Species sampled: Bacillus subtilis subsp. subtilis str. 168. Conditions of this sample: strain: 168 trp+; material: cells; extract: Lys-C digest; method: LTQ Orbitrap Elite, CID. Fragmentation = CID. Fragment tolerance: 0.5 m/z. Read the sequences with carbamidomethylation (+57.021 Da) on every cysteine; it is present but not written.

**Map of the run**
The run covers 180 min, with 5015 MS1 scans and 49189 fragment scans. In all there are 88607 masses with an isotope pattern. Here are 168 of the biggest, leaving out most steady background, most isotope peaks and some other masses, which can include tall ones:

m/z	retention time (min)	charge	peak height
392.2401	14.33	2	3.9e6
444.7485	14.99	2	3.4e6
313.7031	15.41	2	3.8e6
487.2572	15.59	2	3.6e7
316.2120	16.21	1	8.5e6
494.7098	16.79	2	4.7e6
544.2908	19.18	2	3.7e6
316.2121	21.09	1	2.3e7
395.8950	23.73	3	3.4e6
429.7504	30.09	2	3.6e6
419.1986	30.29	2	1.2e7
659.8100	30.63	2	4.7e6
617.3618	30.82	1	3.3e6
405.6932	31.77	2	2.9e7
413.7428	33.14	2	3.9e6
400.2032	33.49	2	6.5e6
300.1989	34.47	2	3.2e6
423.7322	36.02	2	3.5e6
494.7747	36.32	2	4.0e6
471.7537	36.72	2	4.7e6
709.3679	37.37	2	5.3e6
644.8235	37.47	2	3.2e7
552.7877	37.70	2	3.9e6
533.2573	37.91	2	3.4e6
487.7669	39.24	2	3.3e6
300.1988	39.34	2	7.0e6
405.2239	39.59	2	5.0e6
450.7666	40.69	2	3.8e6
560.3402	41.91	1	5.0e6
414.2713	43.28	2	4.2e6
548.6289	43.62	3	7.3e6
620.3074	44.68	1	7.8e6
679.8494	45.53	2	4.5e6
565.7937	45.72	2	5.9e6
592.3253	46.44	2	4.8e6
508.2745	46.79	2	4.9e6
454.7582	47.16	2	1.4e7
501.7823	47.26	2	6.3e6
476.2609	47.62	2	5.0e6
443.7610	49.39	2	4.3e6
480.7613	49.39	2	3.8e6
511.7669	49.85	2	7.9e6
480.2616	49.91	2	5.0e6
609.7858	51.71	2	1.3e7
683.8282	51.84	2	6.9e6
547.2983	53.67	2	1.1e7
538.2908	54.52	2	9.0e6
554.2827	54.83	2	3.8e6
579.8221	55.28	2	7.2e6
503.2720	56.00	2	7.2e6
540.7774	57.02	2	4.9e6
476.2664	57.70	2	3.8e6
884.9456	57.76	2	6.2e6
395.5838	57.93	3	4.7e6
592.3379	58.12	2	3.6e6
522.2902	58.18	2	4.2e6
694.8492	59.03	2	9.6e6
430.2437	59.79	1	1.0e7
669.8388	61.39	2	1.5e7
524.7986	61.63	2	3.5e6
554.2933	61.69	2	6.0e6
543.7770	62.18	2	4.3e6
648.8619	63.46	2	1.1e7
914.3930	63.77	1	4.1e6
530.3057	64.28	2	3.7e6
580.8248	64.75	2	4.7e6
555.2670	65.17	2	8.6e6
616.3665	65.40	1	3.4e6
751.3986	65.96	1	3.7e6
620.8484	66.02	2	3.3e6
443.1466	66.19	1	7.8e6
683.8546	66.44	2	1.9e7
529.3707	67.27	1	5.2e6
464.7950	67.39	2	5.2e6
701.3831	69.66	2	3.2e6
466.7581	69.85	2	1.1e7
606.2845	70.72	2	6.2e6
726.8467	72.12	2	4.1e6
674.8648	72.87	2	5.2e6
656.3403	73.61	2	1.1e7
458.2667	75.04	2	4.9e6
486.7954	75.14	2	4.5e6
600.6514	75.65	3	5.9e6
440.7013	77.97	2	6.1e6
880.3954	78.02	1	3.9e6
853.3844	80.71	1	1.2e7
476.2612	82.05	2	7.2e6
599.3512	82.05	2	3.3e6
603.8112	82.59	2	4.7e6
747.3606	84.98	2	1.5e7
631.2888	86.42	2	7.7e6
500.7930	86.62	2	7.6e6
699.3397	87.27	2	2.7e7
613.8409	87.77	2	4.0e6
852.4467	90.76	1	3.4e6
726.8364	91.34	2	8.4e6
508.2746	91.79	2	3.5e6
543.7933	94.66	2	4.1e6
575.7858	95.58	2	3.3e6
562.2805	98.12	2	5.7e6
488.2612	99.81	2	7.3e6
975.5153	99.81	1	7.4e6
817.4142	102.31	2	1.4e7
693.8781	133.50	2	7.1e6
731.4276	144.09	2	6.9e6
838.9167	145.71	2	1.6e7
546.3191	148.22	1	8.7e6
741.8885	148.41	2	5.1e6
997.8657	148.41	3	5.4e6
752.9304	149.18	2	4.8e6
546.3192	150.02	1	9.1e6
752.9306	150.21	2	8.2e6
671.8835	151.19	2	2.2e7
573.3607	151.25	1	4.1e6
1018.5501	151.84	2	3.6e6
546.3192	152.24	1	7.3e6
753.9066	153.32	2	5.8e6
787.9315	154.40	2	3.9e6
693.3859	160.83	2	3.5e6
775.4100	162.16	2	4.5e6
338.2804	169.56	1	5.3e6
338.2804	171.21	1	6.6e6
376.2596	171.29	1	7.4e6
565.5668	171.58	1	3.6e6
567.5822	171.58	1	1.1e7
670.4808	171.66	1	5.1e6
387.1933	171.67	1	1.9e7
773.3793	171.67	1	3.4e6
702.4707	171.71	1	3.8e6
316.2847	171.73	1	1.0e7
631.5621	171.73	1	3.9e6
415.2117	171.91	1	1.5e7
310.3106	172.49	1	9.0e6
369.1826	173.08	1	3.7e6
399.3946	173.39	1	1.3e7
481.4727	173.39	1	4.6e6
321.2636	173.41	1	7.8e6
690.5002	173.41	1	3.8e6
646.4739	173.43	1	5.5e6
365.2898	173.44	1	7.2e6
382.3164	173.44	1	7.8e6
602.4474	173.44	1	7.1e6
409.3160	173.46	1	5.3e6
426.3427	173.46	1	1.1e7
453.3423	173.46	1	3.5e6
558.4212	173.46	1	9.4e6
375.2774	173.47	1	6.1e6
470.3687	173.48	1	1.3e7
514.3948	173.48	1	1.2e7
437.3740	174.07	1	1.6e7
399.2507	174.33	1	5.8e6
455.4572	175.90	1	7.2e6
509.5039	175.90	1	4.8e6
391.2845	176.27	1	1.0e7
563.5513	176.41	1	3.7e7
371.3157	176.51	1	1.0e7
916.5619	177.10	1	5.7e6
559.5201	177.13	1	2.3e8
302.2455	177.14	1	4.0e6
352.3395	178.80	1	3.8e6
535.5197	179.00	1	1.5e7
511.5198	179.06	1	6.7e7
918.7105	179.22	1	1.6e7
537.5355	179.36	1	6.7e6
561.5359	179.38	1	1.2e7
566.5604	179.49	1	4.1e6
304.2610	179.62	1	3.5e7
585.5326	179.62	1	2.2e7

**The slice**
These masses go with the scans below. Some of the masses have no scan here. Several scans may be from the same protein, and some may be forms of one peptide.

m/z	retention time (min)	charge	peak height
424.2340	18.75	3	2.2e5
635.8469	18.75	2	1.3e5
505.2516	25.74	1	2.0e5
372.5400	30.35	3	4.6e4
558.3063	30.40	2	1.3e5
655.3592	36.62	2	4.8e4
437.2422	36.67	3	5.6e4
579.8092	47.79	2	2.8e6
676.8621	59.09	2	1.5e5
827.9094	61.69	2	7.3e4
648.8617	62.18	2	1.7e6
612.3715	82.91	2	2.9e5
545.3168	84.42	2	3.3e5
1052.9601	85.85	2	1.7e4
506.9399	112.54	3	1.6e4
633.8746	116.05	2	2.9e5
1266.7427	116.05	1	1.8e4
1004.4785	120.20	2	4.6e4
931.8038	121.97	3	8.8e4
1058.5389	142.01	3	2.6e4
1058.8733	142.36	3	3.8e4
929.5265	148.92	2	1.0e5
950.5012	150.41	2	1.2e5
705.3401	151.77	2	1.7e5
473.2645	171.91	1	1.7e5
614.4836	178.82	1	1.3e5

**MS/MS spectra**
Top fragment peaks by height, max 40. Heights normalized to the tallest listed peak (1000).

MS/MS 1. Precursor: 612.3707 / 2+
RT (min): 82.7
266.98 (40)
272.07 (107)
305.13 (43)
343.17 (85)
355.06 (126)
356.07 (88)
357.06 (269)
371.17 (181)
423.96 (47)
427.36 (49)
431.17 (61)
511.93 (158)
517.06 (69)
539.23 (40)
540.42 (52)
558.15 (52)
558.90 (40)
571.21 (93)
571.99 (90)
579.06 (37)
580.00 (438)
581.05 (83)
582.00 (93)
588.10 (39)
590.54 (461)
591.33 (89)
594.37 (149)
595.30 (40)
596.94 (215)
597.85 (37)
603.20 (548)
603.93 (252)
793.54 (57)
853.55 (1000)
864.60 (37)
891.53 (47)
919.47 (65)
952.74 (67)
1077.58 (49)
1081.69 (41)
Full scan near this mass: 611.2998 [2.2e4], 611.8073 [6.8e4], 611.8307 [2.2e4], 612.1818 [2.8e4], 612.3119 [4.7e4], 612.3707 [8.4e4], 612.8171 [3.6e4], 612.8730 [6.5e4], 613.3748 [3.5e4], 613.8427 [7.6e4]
Call: AAEVPIIVAVNK, secure
Source protein: Translation initiation factor IF-2 (infB, P17889)
Assigned peaks: y8 (853.55) | prec-18(2+) (603.20) | b4 (371.17) | b3 (272.07) | a4 or y3-17 (343.17) | y9 (952.74) | y4 (431.17) | b8 (793.54) | b11 (1077.58) | y8(2+) (427.36) | y10 (1081.69) | b9 (864.60)

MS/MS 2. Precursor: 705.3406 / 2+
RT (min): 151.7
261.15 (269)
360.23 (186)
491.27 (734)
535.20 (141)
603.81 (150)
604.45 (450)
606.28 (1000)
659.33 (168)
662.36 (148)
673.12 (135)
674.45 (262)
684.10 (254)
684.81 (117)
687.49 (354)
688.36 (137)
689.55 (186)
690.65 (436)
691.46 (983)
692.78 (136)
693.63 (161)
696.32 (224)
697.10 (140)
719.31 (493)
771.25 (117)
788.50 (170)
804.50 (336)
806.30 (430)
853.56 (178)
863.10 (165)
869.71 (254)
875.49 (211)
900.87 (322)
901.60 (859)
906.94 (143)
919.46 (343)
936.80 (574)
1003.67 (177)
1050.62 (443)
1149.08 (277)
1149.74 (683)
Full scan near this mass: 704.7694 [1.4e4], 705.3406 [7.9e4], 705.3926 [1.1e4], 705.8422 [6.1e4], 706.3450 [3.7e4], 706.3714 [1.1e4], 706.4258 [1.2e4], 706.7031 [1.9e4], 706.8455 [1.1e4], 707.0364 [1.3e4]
Call: [Carbamyl]-AYEQALSLMVNQ, favoured
Source protein: PTS system oligo-beta-mannoside-specific EIIB component (gmuB, O05505), if the peptide is right
Assigned peaks: b5 (606.28) | y6 (691.46) | y4 (491.27) | b10 (1149.74) | b6 (719.31) | y5 (604.45) | b9 (1050.62) | b7 (806.30) | b8 (919.46) | y7 (804.50) | y2 (261.15) | prec-18(2+) (696.32) | y8 (875.49) | y3 (360.23) | y9 (1003.67) | b7-18 (788.50) | b4 (535.20)

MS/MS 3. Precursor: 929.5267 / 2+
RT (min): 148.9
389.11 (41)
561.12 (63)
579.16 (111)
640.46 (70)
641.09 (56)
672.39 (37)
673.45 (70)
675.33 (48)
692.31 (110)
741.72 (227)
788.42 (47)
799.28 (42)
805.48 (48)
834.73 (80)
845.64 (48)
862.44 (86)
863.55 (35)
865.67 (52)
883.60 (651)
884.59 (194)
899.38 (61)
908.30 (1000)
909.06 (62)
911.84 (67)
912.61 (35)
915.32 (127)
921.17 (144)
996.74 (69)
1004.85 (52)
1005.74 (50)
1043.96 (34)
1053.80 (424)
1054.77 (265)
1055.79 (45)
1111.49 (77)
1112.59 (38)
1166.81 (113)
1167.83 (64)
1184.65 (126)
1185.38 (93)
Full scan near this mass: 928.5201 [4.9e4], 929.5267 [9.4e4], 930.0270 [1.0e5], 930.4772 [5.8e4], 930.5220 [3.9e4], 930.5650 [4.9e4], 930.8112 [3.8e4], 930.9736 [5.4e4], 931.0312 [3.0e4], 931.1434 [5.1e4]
Call: [Carbamyl]-FADSDLIGLPIRITVGK, probable
Source protein: Proline--tRNA ligase (proS, O31755)
Assigned peaks: y8 (883.60) | y10 (1053.80) | y10 13C (1054.77) | y14(2+) (741.72) | y8 13C (884.59) | y11 (1166.81) | b5 (579.16) | b6 (692.31) | b8 (862.44) | y16(2+) (834.73) | y6 (673.45) | y12(2+) (640.46) | y9 (996.74) | y11 13C (1167.83) | b5-18 (561.12) | y8-18 (865.67) | b6-17 (675.33) | b7 (805.48) | b7-17 (788.42) | b8 13C (863.55)

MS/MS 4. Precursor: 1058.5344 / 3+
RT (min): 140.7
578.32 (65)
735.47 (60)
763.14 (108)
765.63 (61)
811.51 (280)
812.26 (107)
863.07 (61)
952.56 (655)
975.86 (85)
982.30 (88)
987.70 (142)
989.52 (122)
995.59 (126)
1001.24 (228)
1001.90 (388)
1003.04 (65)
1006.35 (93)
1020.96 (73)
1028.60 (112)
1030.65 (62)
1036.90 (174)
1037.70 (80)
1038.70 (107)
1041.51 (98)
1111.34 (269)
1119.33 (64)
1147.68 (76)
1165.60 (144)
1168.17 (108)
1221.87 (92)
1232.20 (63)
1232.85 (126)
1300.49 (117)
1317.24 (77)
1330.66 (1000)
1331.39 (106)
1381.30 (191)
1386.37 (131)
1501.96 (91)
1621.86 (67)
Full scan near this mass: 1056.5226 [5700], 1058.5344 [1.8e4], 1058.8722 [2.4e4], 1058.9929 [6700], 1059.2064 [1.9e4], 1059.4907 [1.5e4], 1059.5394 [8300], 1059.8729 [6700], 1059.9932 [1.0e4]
Call: TAGPSTPVEITGLNDVPQAGDQFLVFKDEK, uncertain
Source protein: Translation initiation factor IF-2 (infB, P17889), if the peptide is right
Assigned peaks: y24(2+) (1330.66) | b21-18(2+) (1001.90) | y14(2+) (811.51) | y20(2+) (1111.34) | y28(3+) (1001.24) | y13(2+) (763.14) | y27(3+) (982.30) | y17(2+) (975.86) | y14 (1621.86) | y22(2+) (1232.20) | y6 (765.63)

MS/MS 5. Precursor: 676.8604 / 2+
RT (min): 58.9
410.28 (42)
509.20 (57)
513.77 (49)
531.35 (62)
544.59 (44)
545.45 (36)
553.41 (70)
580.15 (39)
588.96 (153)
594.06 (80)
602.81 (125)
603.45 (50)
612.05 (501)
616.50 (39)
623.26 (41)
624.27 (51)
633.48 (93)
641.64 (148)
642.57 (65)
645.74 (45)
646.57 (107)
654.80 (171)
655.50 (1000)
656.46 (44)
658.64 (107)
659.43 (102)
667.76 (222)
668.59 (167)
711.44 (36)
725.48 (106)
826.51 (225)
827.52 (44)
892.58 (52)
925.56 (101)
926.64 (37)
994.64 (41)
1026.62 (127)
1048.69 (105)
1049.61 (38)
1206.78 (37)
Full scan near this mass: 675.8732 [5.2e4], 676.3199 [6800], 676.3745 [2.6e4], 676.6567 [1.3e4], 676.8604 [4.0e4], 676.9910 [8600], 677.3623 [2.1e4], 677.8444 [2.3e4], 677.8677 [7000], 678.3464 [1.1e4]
Call: [Carbamyl]-SPVTVTGHGDIVK, favoured
Source protein: Oxaloacetate tautomerase YisK (yisK, O06724), if the peptide is right
Assigned peaks: y12(2+) (612.05) | y8 (826.51) | prec-18(2+) (667.76) | y10 (1026.62) | y7 (725.48) | y9 (925.56) | y5 (531.35) | b5-18 (509.20) | y10(2+) (513.77) | y8 13C (827.52) | b4-18 (410.28) | b10 (994.64) | b12 (1206.78) | y9 13C (926.64)

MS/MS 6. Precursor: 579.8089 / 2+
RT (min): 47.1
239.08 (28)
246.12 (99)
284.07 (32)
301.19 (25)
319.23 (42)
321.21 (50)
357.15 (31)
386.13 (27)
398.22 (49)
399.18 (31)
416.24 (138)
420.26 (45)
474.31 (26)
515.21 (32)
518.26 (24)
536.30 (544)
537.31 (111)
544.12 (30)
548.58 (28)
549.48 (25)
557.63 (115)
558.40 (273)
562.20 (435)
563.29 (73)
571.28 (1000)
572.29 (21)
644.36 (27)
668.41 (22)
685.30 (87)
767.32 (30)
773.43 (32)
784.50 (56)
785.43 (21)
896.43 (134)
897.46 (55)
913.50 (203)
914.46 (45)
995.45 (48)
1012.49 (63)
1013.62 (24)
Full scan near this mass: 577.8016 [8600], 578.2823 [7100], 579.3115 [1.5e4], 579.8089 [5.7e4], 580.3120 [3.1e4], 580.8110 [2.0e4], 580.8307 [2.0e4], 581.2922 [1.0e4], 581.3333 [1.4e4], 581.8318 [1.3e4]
Call: [Carbamyl]-RADEGIVEVK, favoured
Source protein: Proline--tRNA ligase (proS, O31755), if the peptide is right
Assigned peaks: prec-18(2+) (571.28) | b8 (913.50) | b8-17 (896.43) | y2 (246.12) | b6 (685.30) | b9 (1012.49) | b7 (784.50) | b8-17 13C (897.46) | b9-17 (995.45) | b8 13C (914.46) | y7 (773.43) | b4 (515.21) | y3-18 (357.15) | b7-17 (767.32) | y6 (644.36) | b3 (386.13) | y4 (474.31) | b9 13C (1013.62) | b6-17 (668.41) | b7 13C (785.43)

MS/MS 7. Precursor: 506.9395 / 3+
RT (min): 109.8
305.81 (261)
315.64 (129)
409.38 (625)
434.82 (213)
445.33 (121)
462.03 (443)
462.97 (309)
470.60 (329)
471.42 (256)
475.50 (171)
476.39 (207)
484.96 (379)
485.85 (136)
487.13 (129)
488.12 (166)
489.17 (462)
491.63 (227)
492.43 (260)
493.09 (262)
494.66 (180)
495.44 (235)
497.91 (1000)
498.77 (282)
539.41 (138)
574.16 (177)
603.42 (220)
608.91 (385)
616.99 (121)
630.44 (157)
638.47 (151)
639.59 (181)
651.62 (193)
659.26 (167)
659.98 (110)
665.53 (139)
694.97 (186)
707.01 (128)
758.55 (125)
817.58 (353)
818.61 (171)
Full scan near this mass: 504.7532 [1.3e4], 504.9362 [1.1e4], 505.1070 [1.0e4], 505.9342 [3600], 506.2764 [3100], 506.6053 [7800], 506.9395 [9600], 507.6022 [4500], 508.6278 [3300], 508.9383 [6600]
Call: DGVVIFEGEVDVLK, uncertain; or AEAVVCAPALFLEK with an M+1 precursor, outside chance
Different peptides fit this precursor.
Source protein: Translation initiation factor IF-2 (infB, P17889), if the peptide is right
Assigned peaks (best match): b8(2+) (409.38) | b8 (817.58) | b8 13C (818.61) | b12(2+) (630.44)

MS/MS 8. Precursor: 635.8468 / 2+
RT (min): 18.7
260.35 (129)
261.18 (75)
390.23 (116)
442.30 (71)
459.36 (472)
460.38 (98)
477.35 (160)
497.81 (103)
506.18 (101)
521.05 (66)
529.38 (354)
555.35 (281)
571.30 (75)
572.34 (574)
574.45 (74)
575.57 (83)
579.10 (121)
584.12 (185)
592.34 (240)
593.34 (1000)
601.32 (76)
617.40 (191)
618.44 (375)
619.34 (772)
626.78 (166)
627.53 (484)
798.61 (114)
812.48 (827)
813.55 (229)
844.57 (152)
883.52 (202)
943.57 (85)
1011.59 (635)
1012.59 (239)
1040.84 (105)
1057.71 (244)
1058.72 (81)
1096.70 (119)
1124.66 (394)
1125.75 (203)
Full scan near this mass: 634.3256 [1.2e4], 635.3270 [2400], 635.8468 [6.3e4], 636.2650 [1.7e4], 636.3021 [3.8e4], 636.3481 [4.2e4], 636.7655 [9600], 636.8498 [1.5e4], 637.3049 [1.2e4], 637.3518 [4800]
Call: NVNVNRDAQIK, secure
Source protein: Proline--tRNA ligase (proS, O31755)
Assigned peaks: b7 (812.48) | b9 (1011.59) | y4 (459.36) | b10 (1124.66) | y9(2+) (529.38) | y9 (1057.71) | b9 13C (1012.59) | b7 13C (813.55) | b10 13C (1125.75) | b8 (883.52) | prec-18(2+) (626.78) | y7 (844.57) | y2 (260.35) | y10(2+) (579.10) | a10 (1096.70) | y4 13C (460.38) | y8 (943.57) | y9 13C (1058.72) | y5 (574.45)

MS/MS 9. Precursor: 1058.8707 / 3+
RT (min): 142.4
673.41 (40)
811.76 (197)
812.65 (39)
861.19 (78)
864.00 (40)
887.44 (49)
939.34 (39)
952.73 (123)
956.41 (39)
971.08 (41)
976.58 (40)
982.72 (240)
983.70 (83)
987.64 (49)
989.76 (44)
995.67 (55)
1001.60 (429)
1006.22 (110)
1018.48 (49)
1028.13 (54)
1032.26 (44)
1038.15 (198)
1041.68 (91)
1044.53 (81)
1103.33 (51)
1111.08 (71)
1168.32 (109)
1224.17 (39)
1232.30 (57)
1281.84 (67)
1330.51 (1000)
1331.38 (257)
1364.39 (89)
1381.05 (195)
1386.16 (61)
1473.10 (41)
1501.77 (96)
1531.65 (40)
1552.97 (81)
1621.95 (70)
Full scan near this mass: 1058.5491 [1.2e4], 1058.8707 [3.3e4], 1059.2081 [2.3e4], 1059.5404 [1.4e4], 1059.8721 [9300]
Call: TAGPSTPVEITGLNDVPQAGDQFLVFKDEK with an M+1 precursor, outside chance; or TAGPSTPVEITGLN[Deamidated]DVPQAGDQFLVFKDEK, outside chance; or TAGPSTPVEITGLNDVPQAGDQ[Deamidated]FLVFKDEK, outside chance; or TAGPSTPVEITGLNDVPQ[Deamidated]AGDQFLVFKDEK, outside chance
Source protein: Translation initiation factor IF-2 (infB, P17889), if the peptide is right
Assigned peaks (best match): y24(2+) (1330.51) | y28(3+) (1001.60) | y14(2+) (811.76) | y25(2+) (1381.05) | b16 (1552.97) | y15(2+) (861.19) | y20(2+) (1111.08) | y14 (1621.95) | y23(2+) (1281.84) | y22(2+) (1232.30) | y24(3+) (887.44) | y18(2+) (1032.26) | y27(2+) (1473.10)

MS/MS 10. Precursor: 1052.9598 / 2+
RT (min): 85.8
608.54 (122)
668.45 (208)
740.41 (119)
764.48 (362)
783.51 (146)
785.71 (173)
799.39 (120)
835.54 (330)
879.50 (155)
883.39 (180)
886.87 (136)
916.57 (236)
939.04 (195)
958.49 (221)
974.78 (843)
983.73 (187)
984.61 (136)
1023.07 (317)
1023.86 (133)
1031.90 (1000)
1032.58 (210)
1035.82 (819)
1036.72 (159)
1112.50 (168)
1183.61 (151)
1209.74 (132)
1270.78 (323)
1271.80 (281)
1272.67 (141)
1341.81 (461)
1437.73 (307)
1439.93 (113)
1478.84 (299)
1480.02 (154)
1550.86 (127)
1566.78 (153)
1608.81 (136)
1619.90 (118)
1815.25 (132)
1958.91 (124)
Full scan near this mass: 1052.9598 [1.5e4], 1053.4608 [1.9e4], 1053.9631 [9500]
Call: [Carbamyl]-DAYSFHASAESLDETYQK, favoured
Source protein: Proline--tRNA ligase (proS, O31755), if the peptide is right
Assigned peaks: y12 (1341.81) | b6 (764.48) | b7 (835.54) | y11 (1270.78) | b13 (1437.73) | y13 (1478.84) | y11 13C (1271.80) | y5 (668.45) | y8 (983.73) | y7-17 (879.50) | y13 13C (1480.02) | b14 (1566.78) | y10 (1183.61) | y6 (783.51) | y14-17 (1608.81) | y8 13C (984.61) | b11 (1209.74) | b17 (1958.91)

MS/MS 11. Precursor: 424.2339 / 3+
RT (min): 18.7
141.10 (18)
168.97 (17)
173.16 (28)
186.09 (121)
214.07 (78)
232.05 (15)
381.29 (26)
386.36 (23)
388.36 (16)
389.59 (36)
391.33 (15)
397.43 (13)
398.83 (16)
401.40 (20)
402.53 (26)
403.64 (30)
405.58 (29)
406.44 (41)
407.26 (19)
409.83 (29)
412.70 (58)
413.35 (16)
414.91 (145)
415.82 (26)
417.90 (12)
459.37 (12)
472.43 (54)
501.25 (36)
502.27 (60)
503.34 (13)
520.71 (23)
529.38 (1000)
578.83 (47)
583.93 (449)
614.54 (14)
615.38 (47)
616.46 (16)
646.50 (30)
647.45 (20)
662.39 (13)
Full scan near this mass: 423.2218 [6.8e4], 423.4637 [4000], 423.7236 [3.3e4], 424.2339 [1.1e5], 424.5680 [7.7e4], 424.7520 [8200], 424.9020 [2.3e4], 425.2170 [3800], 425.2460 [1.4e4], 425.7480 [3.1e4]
Call: NVNVNRDAQIK, secure
Source protein: Proline--tRNA ligase (proS, O31755)
Assigned peaks: y9(2+) (529.38) | a2 (186.09) | b2 (214.07) | y8(2+) (472.43) | y10(2+) (578.83)

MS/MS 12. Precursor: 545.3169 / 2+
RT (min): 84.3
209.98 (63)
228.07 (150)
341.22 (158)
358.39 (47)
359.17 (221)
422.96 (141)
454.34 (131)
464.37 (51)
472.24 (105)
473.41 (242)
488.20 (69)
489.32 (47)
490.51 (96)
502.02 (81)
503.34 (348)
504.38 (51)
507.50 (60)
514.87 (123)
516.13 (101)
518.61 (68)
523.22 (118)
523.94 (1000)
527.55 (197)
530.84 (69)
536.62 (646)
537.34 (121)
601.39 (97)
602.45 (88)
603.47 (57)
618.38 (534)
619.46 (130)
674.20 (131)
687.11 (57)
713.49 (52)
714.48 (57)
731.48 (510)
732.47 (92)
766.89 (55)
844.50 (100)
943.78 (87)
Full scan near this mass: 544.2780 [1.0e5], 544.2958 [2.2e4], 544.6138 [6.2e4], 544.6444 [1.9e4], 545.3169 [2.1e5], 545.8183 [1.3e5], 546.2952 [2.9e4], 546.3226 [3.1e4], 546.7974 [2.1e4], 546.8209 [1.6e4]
Call: [Carbamyl]-TTLLDSIRK, probable
Source protein: Translation initiation factor IF-2 (infB, P17889)
Assigned peaks: prec-18(2+) (536.62) | y5 (618.38) | y6 (731.48) | y4 (503.34) | y8(2+) (473.41) | b3 (359.17) | b3-18 (341.22) | b2-18 (228.07) | y7(2+) (422.96) | b4-18 (454.34) | b6 (674.20) | y5 13C (619.46) | b4 (472.24) | y7 (844.50) | y5-17 (601.39) | y6 13C (732.47) | y6-17 (714.48) | y6-18 (713.49) | y4 13C (504.38) | y8-18(2+) (464.37)

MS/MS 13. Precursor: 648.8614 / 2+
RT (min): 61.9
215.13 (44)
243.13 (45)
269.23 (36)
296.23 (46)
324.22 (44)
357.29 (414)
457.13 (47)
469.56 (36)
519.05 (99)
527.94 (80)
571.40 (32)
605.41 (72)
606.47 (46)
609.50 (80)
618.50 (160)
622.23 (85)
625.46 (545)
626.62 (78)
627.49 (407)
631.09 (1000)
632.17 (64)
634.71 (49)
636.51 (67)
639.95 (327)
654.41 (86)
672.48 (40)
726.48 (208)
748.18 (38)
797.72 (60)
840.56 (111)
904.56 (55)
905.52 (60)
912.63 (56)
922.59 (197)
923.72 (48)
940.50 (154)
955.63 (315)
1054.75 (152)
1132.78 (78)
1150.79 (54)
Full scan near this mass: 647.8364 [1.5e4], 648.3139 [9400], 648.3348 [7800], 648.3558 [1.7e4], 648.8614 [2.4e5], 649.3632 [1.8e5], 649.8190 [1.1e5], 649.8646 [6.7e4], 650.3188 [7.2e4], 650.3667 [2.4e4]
Call: no confident match

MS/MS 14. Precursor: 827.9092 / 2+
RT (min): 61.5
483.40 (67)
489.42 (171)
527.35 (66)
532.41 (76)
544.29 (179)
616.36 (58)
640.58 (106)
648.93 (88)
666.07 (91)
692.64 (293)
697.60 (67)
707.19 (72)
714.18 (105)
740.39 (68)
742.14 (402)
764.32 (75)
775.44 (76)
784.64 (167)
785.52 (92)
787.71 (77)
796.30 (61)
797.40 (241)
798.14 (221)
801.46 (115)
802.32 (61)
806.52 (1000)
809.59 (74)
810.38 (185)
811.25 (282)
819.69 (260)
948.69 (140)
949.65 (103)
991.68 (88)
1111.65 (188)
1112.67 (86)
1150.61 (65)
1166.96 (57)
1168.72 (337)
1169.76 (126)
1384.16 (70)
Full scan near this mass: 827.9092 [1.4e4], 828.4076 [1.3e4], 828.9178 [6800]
Call: [Carbamyl]-EVSQGYECGITIKK, probable
Source protein: Translation initiation factor IF-2 (infB, P17889)
Assigned peaks: y13(2+) (742.14) | y10 (1168.72) | y12(2+) (692.64) | y9 (1111.65) | b5 (544.29) | y4 (489.42) | y8 (948.69) | y10 13C (1169.76) | y7-18 (801.46) | y8 13C (949.65) | y11(2+) (648.93) | y9 13C (1112.67) | b5-17 (527.35) | y10-18 (1150.61) | y7-18 13C (802.32)

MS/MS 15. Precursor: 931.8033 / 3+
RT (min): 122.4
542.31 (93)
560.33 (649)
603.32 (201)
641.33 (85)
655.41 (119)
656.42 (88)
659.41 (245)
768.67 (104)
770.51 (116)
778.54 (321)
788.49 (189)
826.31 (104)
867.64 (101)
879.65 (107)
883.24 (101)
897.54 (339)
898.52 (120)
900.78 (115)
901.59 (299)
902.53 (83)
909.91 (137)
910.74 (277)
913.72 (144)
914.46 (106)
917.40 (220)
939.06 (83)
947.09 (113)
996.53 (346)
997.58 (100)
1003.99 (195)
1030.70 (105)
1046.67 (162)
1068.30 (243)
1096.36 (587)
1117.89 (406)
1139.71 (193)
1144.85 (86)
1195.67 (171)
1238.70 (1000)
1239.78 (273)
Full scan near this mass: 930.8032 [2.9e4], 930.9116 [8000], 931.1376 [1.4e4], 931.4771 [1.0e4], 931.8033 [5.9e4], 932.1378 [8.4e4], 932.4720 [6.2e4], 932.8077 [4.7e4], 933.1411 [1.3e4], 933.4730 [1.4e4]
Call: VNVTDESGVEIKFEYDTKTNTLYK, favoured
Source protein: Uncharacterized protein (B4122_2214, A0AAP1H870), if the peptide is right
Assigned peaks: y16(2+) (996.53) | b9 (901.59) | b16(2+) (913.72) | y15(2+) (947.09) | y13(2+) (826.31) | y7 (867.64) | y9(2+) (542.31) | b6-17 (641.33) | b9 13C (902.53)

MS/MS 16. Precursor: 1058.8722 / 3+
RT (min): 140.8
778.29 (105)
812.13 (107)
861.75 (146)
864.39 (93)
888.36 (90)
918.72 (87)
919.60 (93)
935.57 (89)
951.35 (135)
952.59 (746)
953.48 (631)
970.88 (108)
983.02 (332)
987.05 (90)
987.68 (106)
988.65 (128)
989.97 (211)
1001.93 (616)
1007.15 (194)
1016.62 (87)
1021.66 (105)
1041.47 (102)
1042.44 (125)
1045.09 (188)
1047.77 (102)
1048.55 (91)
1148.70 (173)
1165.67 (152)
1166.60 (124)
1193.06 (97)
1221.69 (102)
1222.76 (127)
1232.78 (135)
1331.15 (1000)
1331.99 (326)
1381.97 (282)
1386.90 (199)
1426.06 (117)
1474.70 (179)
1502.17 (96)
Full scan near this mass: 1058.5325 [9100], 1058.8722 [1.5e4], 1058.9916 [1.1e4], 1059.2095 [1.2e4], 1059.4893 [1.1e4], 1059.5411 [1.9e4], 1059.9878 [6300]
Call: TAGPSTPVEITGLNDVPQAGDQFLVFKDEK with an M+1 precursor, outside chance; or TAGPSTPVEITGLNDVPQAGDQ[Deamidated]FLVFKDEK, outside chance; or TAGPSTPVEITGLNDVPQ[Deamidated]AGDQFLVFKDEK, outside chance
Source protein: Translation initiation factor IF-2 (infB, P17889), if the peptide is right
Assigned peaks (best match): b21-18(2+) (1001.93) | b23(2+) (1148.70) | b10-18 (935.57) | y16(2+) (918.72)

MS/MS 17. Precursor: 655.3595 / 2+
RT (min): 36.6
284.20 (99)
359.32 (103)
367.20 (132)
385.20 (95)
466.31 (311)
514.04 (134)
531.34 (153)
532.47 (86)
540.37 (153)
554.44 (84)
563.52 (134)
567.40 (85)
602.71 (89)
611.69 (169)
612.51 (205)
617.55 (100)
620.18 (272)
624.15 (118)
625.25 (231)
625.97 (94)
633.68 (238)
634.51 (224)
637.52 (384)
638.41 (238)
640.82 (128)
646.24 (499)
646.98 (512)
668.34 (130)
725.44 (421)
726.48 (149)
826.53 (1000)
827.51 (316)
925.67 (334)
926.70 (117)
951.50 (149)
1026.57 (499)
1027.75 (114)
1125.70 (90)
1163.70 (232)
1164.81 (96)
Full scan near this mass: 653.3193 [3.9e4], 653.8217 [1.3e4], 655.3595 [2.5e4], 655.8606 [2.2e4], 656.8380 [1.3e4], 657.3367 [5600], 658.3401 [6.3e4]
Call: SPVTVTGHGDIVK, secure
Source protein: Oxaloacetate tautomerase YisK (yisK, O06724)
Assigned peaks: y8 (826.53) | y10 (1026.57) | prec-18(2+) (646.24) | y7 (725.44) | y9 (925.67) | y8 13C (827.51) | b5-18 (466.31) | b12 (1163.70) | y5 (531.34) | b10 (951.50) | y7 13C (726.48) | y10(2+) (514.04) | y11(2+) (563.52) | b4-18 (367.20) | y6 (668.34) | y9 13C (926.70) | y10 13C (1027.75) | y3 (359.32) | b3 (284.20) | b12 13C (1164.81) | b4 (385.20) | y11 (1125.70) | b6-18 (567.40)

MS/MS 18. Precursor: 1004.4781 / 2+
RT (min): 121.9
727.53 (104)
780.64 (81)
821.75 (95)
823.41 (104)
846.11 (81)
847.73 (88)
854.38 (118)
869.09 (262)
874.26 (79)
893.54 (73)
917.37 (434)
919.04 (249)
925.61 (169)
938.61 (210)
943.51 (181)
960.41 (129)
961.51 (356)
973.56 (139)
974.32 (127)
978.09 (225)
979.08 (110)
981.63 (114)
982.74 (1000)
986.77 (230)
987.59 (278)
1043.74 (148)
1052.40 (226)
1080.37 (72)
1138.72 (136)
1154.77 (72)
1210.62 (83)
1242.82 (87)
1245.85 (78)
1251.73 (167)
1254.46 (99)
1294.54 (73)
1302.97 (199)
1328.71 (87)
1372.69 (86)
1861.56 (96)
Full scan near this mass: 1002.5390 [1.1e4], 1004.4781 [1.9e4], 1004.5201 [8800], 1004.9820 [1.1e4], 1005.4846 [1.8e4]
Call: unknown

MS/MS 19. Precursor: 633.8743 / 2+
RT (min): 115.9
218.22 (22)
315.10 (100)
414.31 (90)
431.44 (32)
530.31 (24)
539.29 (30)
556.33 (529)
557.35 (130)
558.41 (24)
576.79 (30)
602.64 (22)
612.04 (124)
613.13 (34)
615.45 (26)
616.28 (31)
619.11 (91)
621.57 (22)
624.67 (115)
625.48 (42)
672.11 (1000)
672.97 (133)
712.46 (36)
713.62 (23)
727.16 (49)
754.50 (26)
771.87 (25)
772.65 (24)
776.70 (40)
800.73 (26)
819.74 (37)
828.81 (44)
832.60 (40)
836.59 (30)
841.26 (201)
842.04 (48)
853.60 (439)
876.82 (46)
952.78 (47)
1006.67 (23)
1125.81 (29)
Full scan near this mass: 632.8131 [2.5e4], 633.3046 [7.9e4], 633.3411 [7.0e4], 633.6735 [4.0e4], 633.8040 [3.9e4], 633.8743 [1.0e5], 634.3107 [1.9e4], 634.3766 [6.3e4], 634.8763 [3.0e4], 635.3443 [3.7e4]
Relative to scan 1, the neutral mass is about 43.01 Da heavier. The peaks in common include scan 1's y4, y8 and y9. Moved by the same mass: scan 1's b3 to 315.10, b4 to 414.31.
Call: [Carbamyl]-AAEVPIIVAVNK, probable
Source protein: Translation initiation factor IF-2 (infB, P17889)
Assigned peaks: y8 (853.60) | b3 (315.10) | b4 (414.31) | y9 (952.78) | y4 (431.44) | y5 (530.31) | b10 (1006.67)

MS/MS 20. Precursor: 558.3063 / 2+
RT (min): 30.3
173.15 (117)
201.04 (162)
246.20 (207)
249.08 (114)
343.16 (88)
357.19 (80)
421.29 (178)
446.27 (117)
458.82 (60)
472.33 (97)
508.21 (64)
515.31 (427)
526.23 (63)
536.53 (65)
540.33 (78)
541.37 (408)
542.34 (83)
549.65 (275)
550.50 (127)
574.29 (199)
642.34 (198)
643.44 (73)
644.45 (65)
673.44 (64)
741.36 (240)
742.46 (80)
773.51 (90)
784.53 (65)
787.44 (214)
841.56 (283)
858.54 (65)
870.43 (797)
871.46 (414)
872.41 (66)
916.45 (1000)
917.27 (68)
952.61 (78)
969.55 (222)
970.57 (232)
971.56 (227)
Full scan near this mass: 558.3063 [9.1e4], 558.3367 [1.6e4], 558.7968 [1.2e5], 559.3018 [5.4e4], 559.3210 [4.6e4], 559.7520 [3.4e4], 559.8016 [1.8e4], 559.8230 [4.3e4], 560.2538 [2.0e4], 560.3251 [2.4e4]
Call: RADEGIVEVK, secure
Source protein: Proline--tRNA ligase (proS, O31755)
Assigned peaks: b8 (870.43) | b8 13C (871.46) | prec-18(2+) (549.65) | b7 (741.36) | b9 (969.55) | y2 (246.20) | b6 (642.34) | b4 (472.33) | y7 (773.51) | b3 (343.16) | y3-18 (357.19) | b7 13C (742.46) | b9-17 (952.61) | b6 13C (643.44)

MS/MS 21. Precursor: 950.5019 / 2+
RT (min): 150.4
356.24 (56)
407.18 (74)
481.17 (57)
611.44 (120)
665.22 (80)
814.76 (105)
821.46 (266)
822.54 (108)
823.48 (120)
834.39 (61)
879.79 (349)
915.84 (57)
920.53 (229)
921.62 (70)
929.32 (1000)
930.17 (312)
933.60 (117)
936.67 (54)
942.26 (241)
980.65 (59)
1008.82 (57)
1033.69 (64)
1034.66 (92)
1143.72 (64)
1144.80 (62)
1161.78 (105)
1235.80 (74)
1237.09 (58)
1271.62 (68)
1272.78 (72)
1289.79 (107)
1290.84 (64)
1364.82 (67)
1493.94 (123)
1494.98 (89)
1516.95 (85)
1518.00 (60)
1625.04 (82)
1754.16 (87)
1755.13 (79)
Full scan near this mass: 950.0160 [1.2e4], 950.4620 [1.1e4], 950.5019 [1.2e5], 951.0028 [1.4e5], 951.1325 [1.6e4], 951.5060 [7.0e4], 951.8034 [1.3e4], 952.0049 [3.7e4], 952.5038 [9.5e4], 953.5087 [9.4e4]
Call: [Carbamyl]-VIQNIQQIVREEMEK, probable
Source protein: Proline--tRNA ligase (proS, O31755)
Assigned peaks: y14(2+) (879.79) | y6 (821.46) | y7 (920.53) | b12 (1493.94) | b5 (611.44) | y6 13C (822.54) | y10 (1289.79) | y9 (1161.78) | b12 13C (1494.98) | b14 (1754.16) | y12 (1516.95) | b13 (1625.04) | y5 (665.22) | b14 13C (1755.13) | b10 (1235.80) | y3 (407.18) | y10-17 (1272.78) | y7 13C (921.62) | y10-18 (1271.62) | b11 (1364.82) | y8 (1033.69) | y9-18 (1143.72) | y10 13C (1290.84) | y12 13C (1518.00) | b8 (980.65) | b4-17 (481.17) | a3 (356.24)

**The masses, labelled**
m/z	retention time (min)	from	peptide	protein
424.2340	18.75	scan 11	NVNVNRDAQIK	proS
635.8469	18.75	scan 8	NVNVNRDAQIK	proS
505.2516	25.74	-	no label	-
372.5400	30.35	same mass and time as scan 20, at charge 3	RADEGIVEVK	proS
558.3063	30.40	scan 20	RADEGIVEVK	proS
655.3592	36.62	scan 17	SPVTVTGHGDIVK	yisK
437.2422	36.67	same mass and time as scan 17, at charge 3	SPVTVTGHGDIVK	yisK
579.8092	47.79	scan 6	[Carbamyl]-RADEGIVEVK (uncertain)	proS, if the peptide is right
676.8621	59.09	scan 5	[Carbamyl]-SPVTVTGHGDIVK (uncertain)	yisK, if the peptide is right
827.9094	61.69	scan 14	[Carbamyl]-EVSQGYECGITIKK	infB
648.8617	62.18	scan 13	no label	-
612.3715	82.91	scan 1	AAEVPIIVAVNK	infB
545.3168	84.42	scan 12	[Carbamyl]-TTLLDSIRK	infB
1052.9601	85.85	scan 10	[Carbamyl]-DAYSFHASAESLDETYQK (uncertain)	proS, if the peptide is right
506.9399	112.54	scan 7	DGVVIFEGEVDVLK (only a guess)	infB, if the peptide is right
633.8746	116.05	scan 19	[Carbamyl]-AAEVPIIVAVNK	infB
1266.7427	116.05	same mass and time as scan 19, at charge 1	[Carbamyl]-AAEVPIIVAVNK	infB
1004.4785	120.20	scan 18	no label	-
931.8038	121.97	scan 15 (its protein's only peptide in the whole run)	VNVTDESGVEIKFEYDTKTNTLYK (uncertain)	Uncharacterized protein (A0AAP1H870), if the peptide is right (rests on one peptide)
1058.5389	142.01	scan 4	TAGPSTPVEITGLNDVPQAGDQFLVFKDEK (uncertain)	infB, if the peptide is right
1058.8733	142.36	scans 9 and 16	TAGPSTPVEITGLNDVPQAGDQFLVFKDEK with an M+1 precursor (only a guess)	infB, if the peptide is right
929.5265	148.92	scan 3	[Carbamyl]-FADSDLIGLPIRITVGK	proS
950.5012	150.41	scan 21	[Carbamyl]-VIQNIQQIVREEMEK	proS
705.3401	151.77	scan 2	[Carbamyl]-AYEQALSLMVNQ (uncertain)	gmuB, if the peptide is right
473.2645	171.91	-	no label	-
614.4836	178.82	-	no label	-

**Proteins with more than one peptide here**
- Scans 1, 12, 14 and 19: 3 peptides of Translation initiation factor IF-2 (infB, P17889). These scans cover residues 233-241, 316-327 and 682-695 of its 716 residues. Scans 4, 7, 9 and 16 may belong here too.
- Scans 3, 8, 11, 20 and 21: 4 peptides of Proline--tRNA ligase (proS, O31755). These scans cover residues 49-63, 369-379 and 516-542 of its 564 residues. Scans 6 and 10 may belong here too.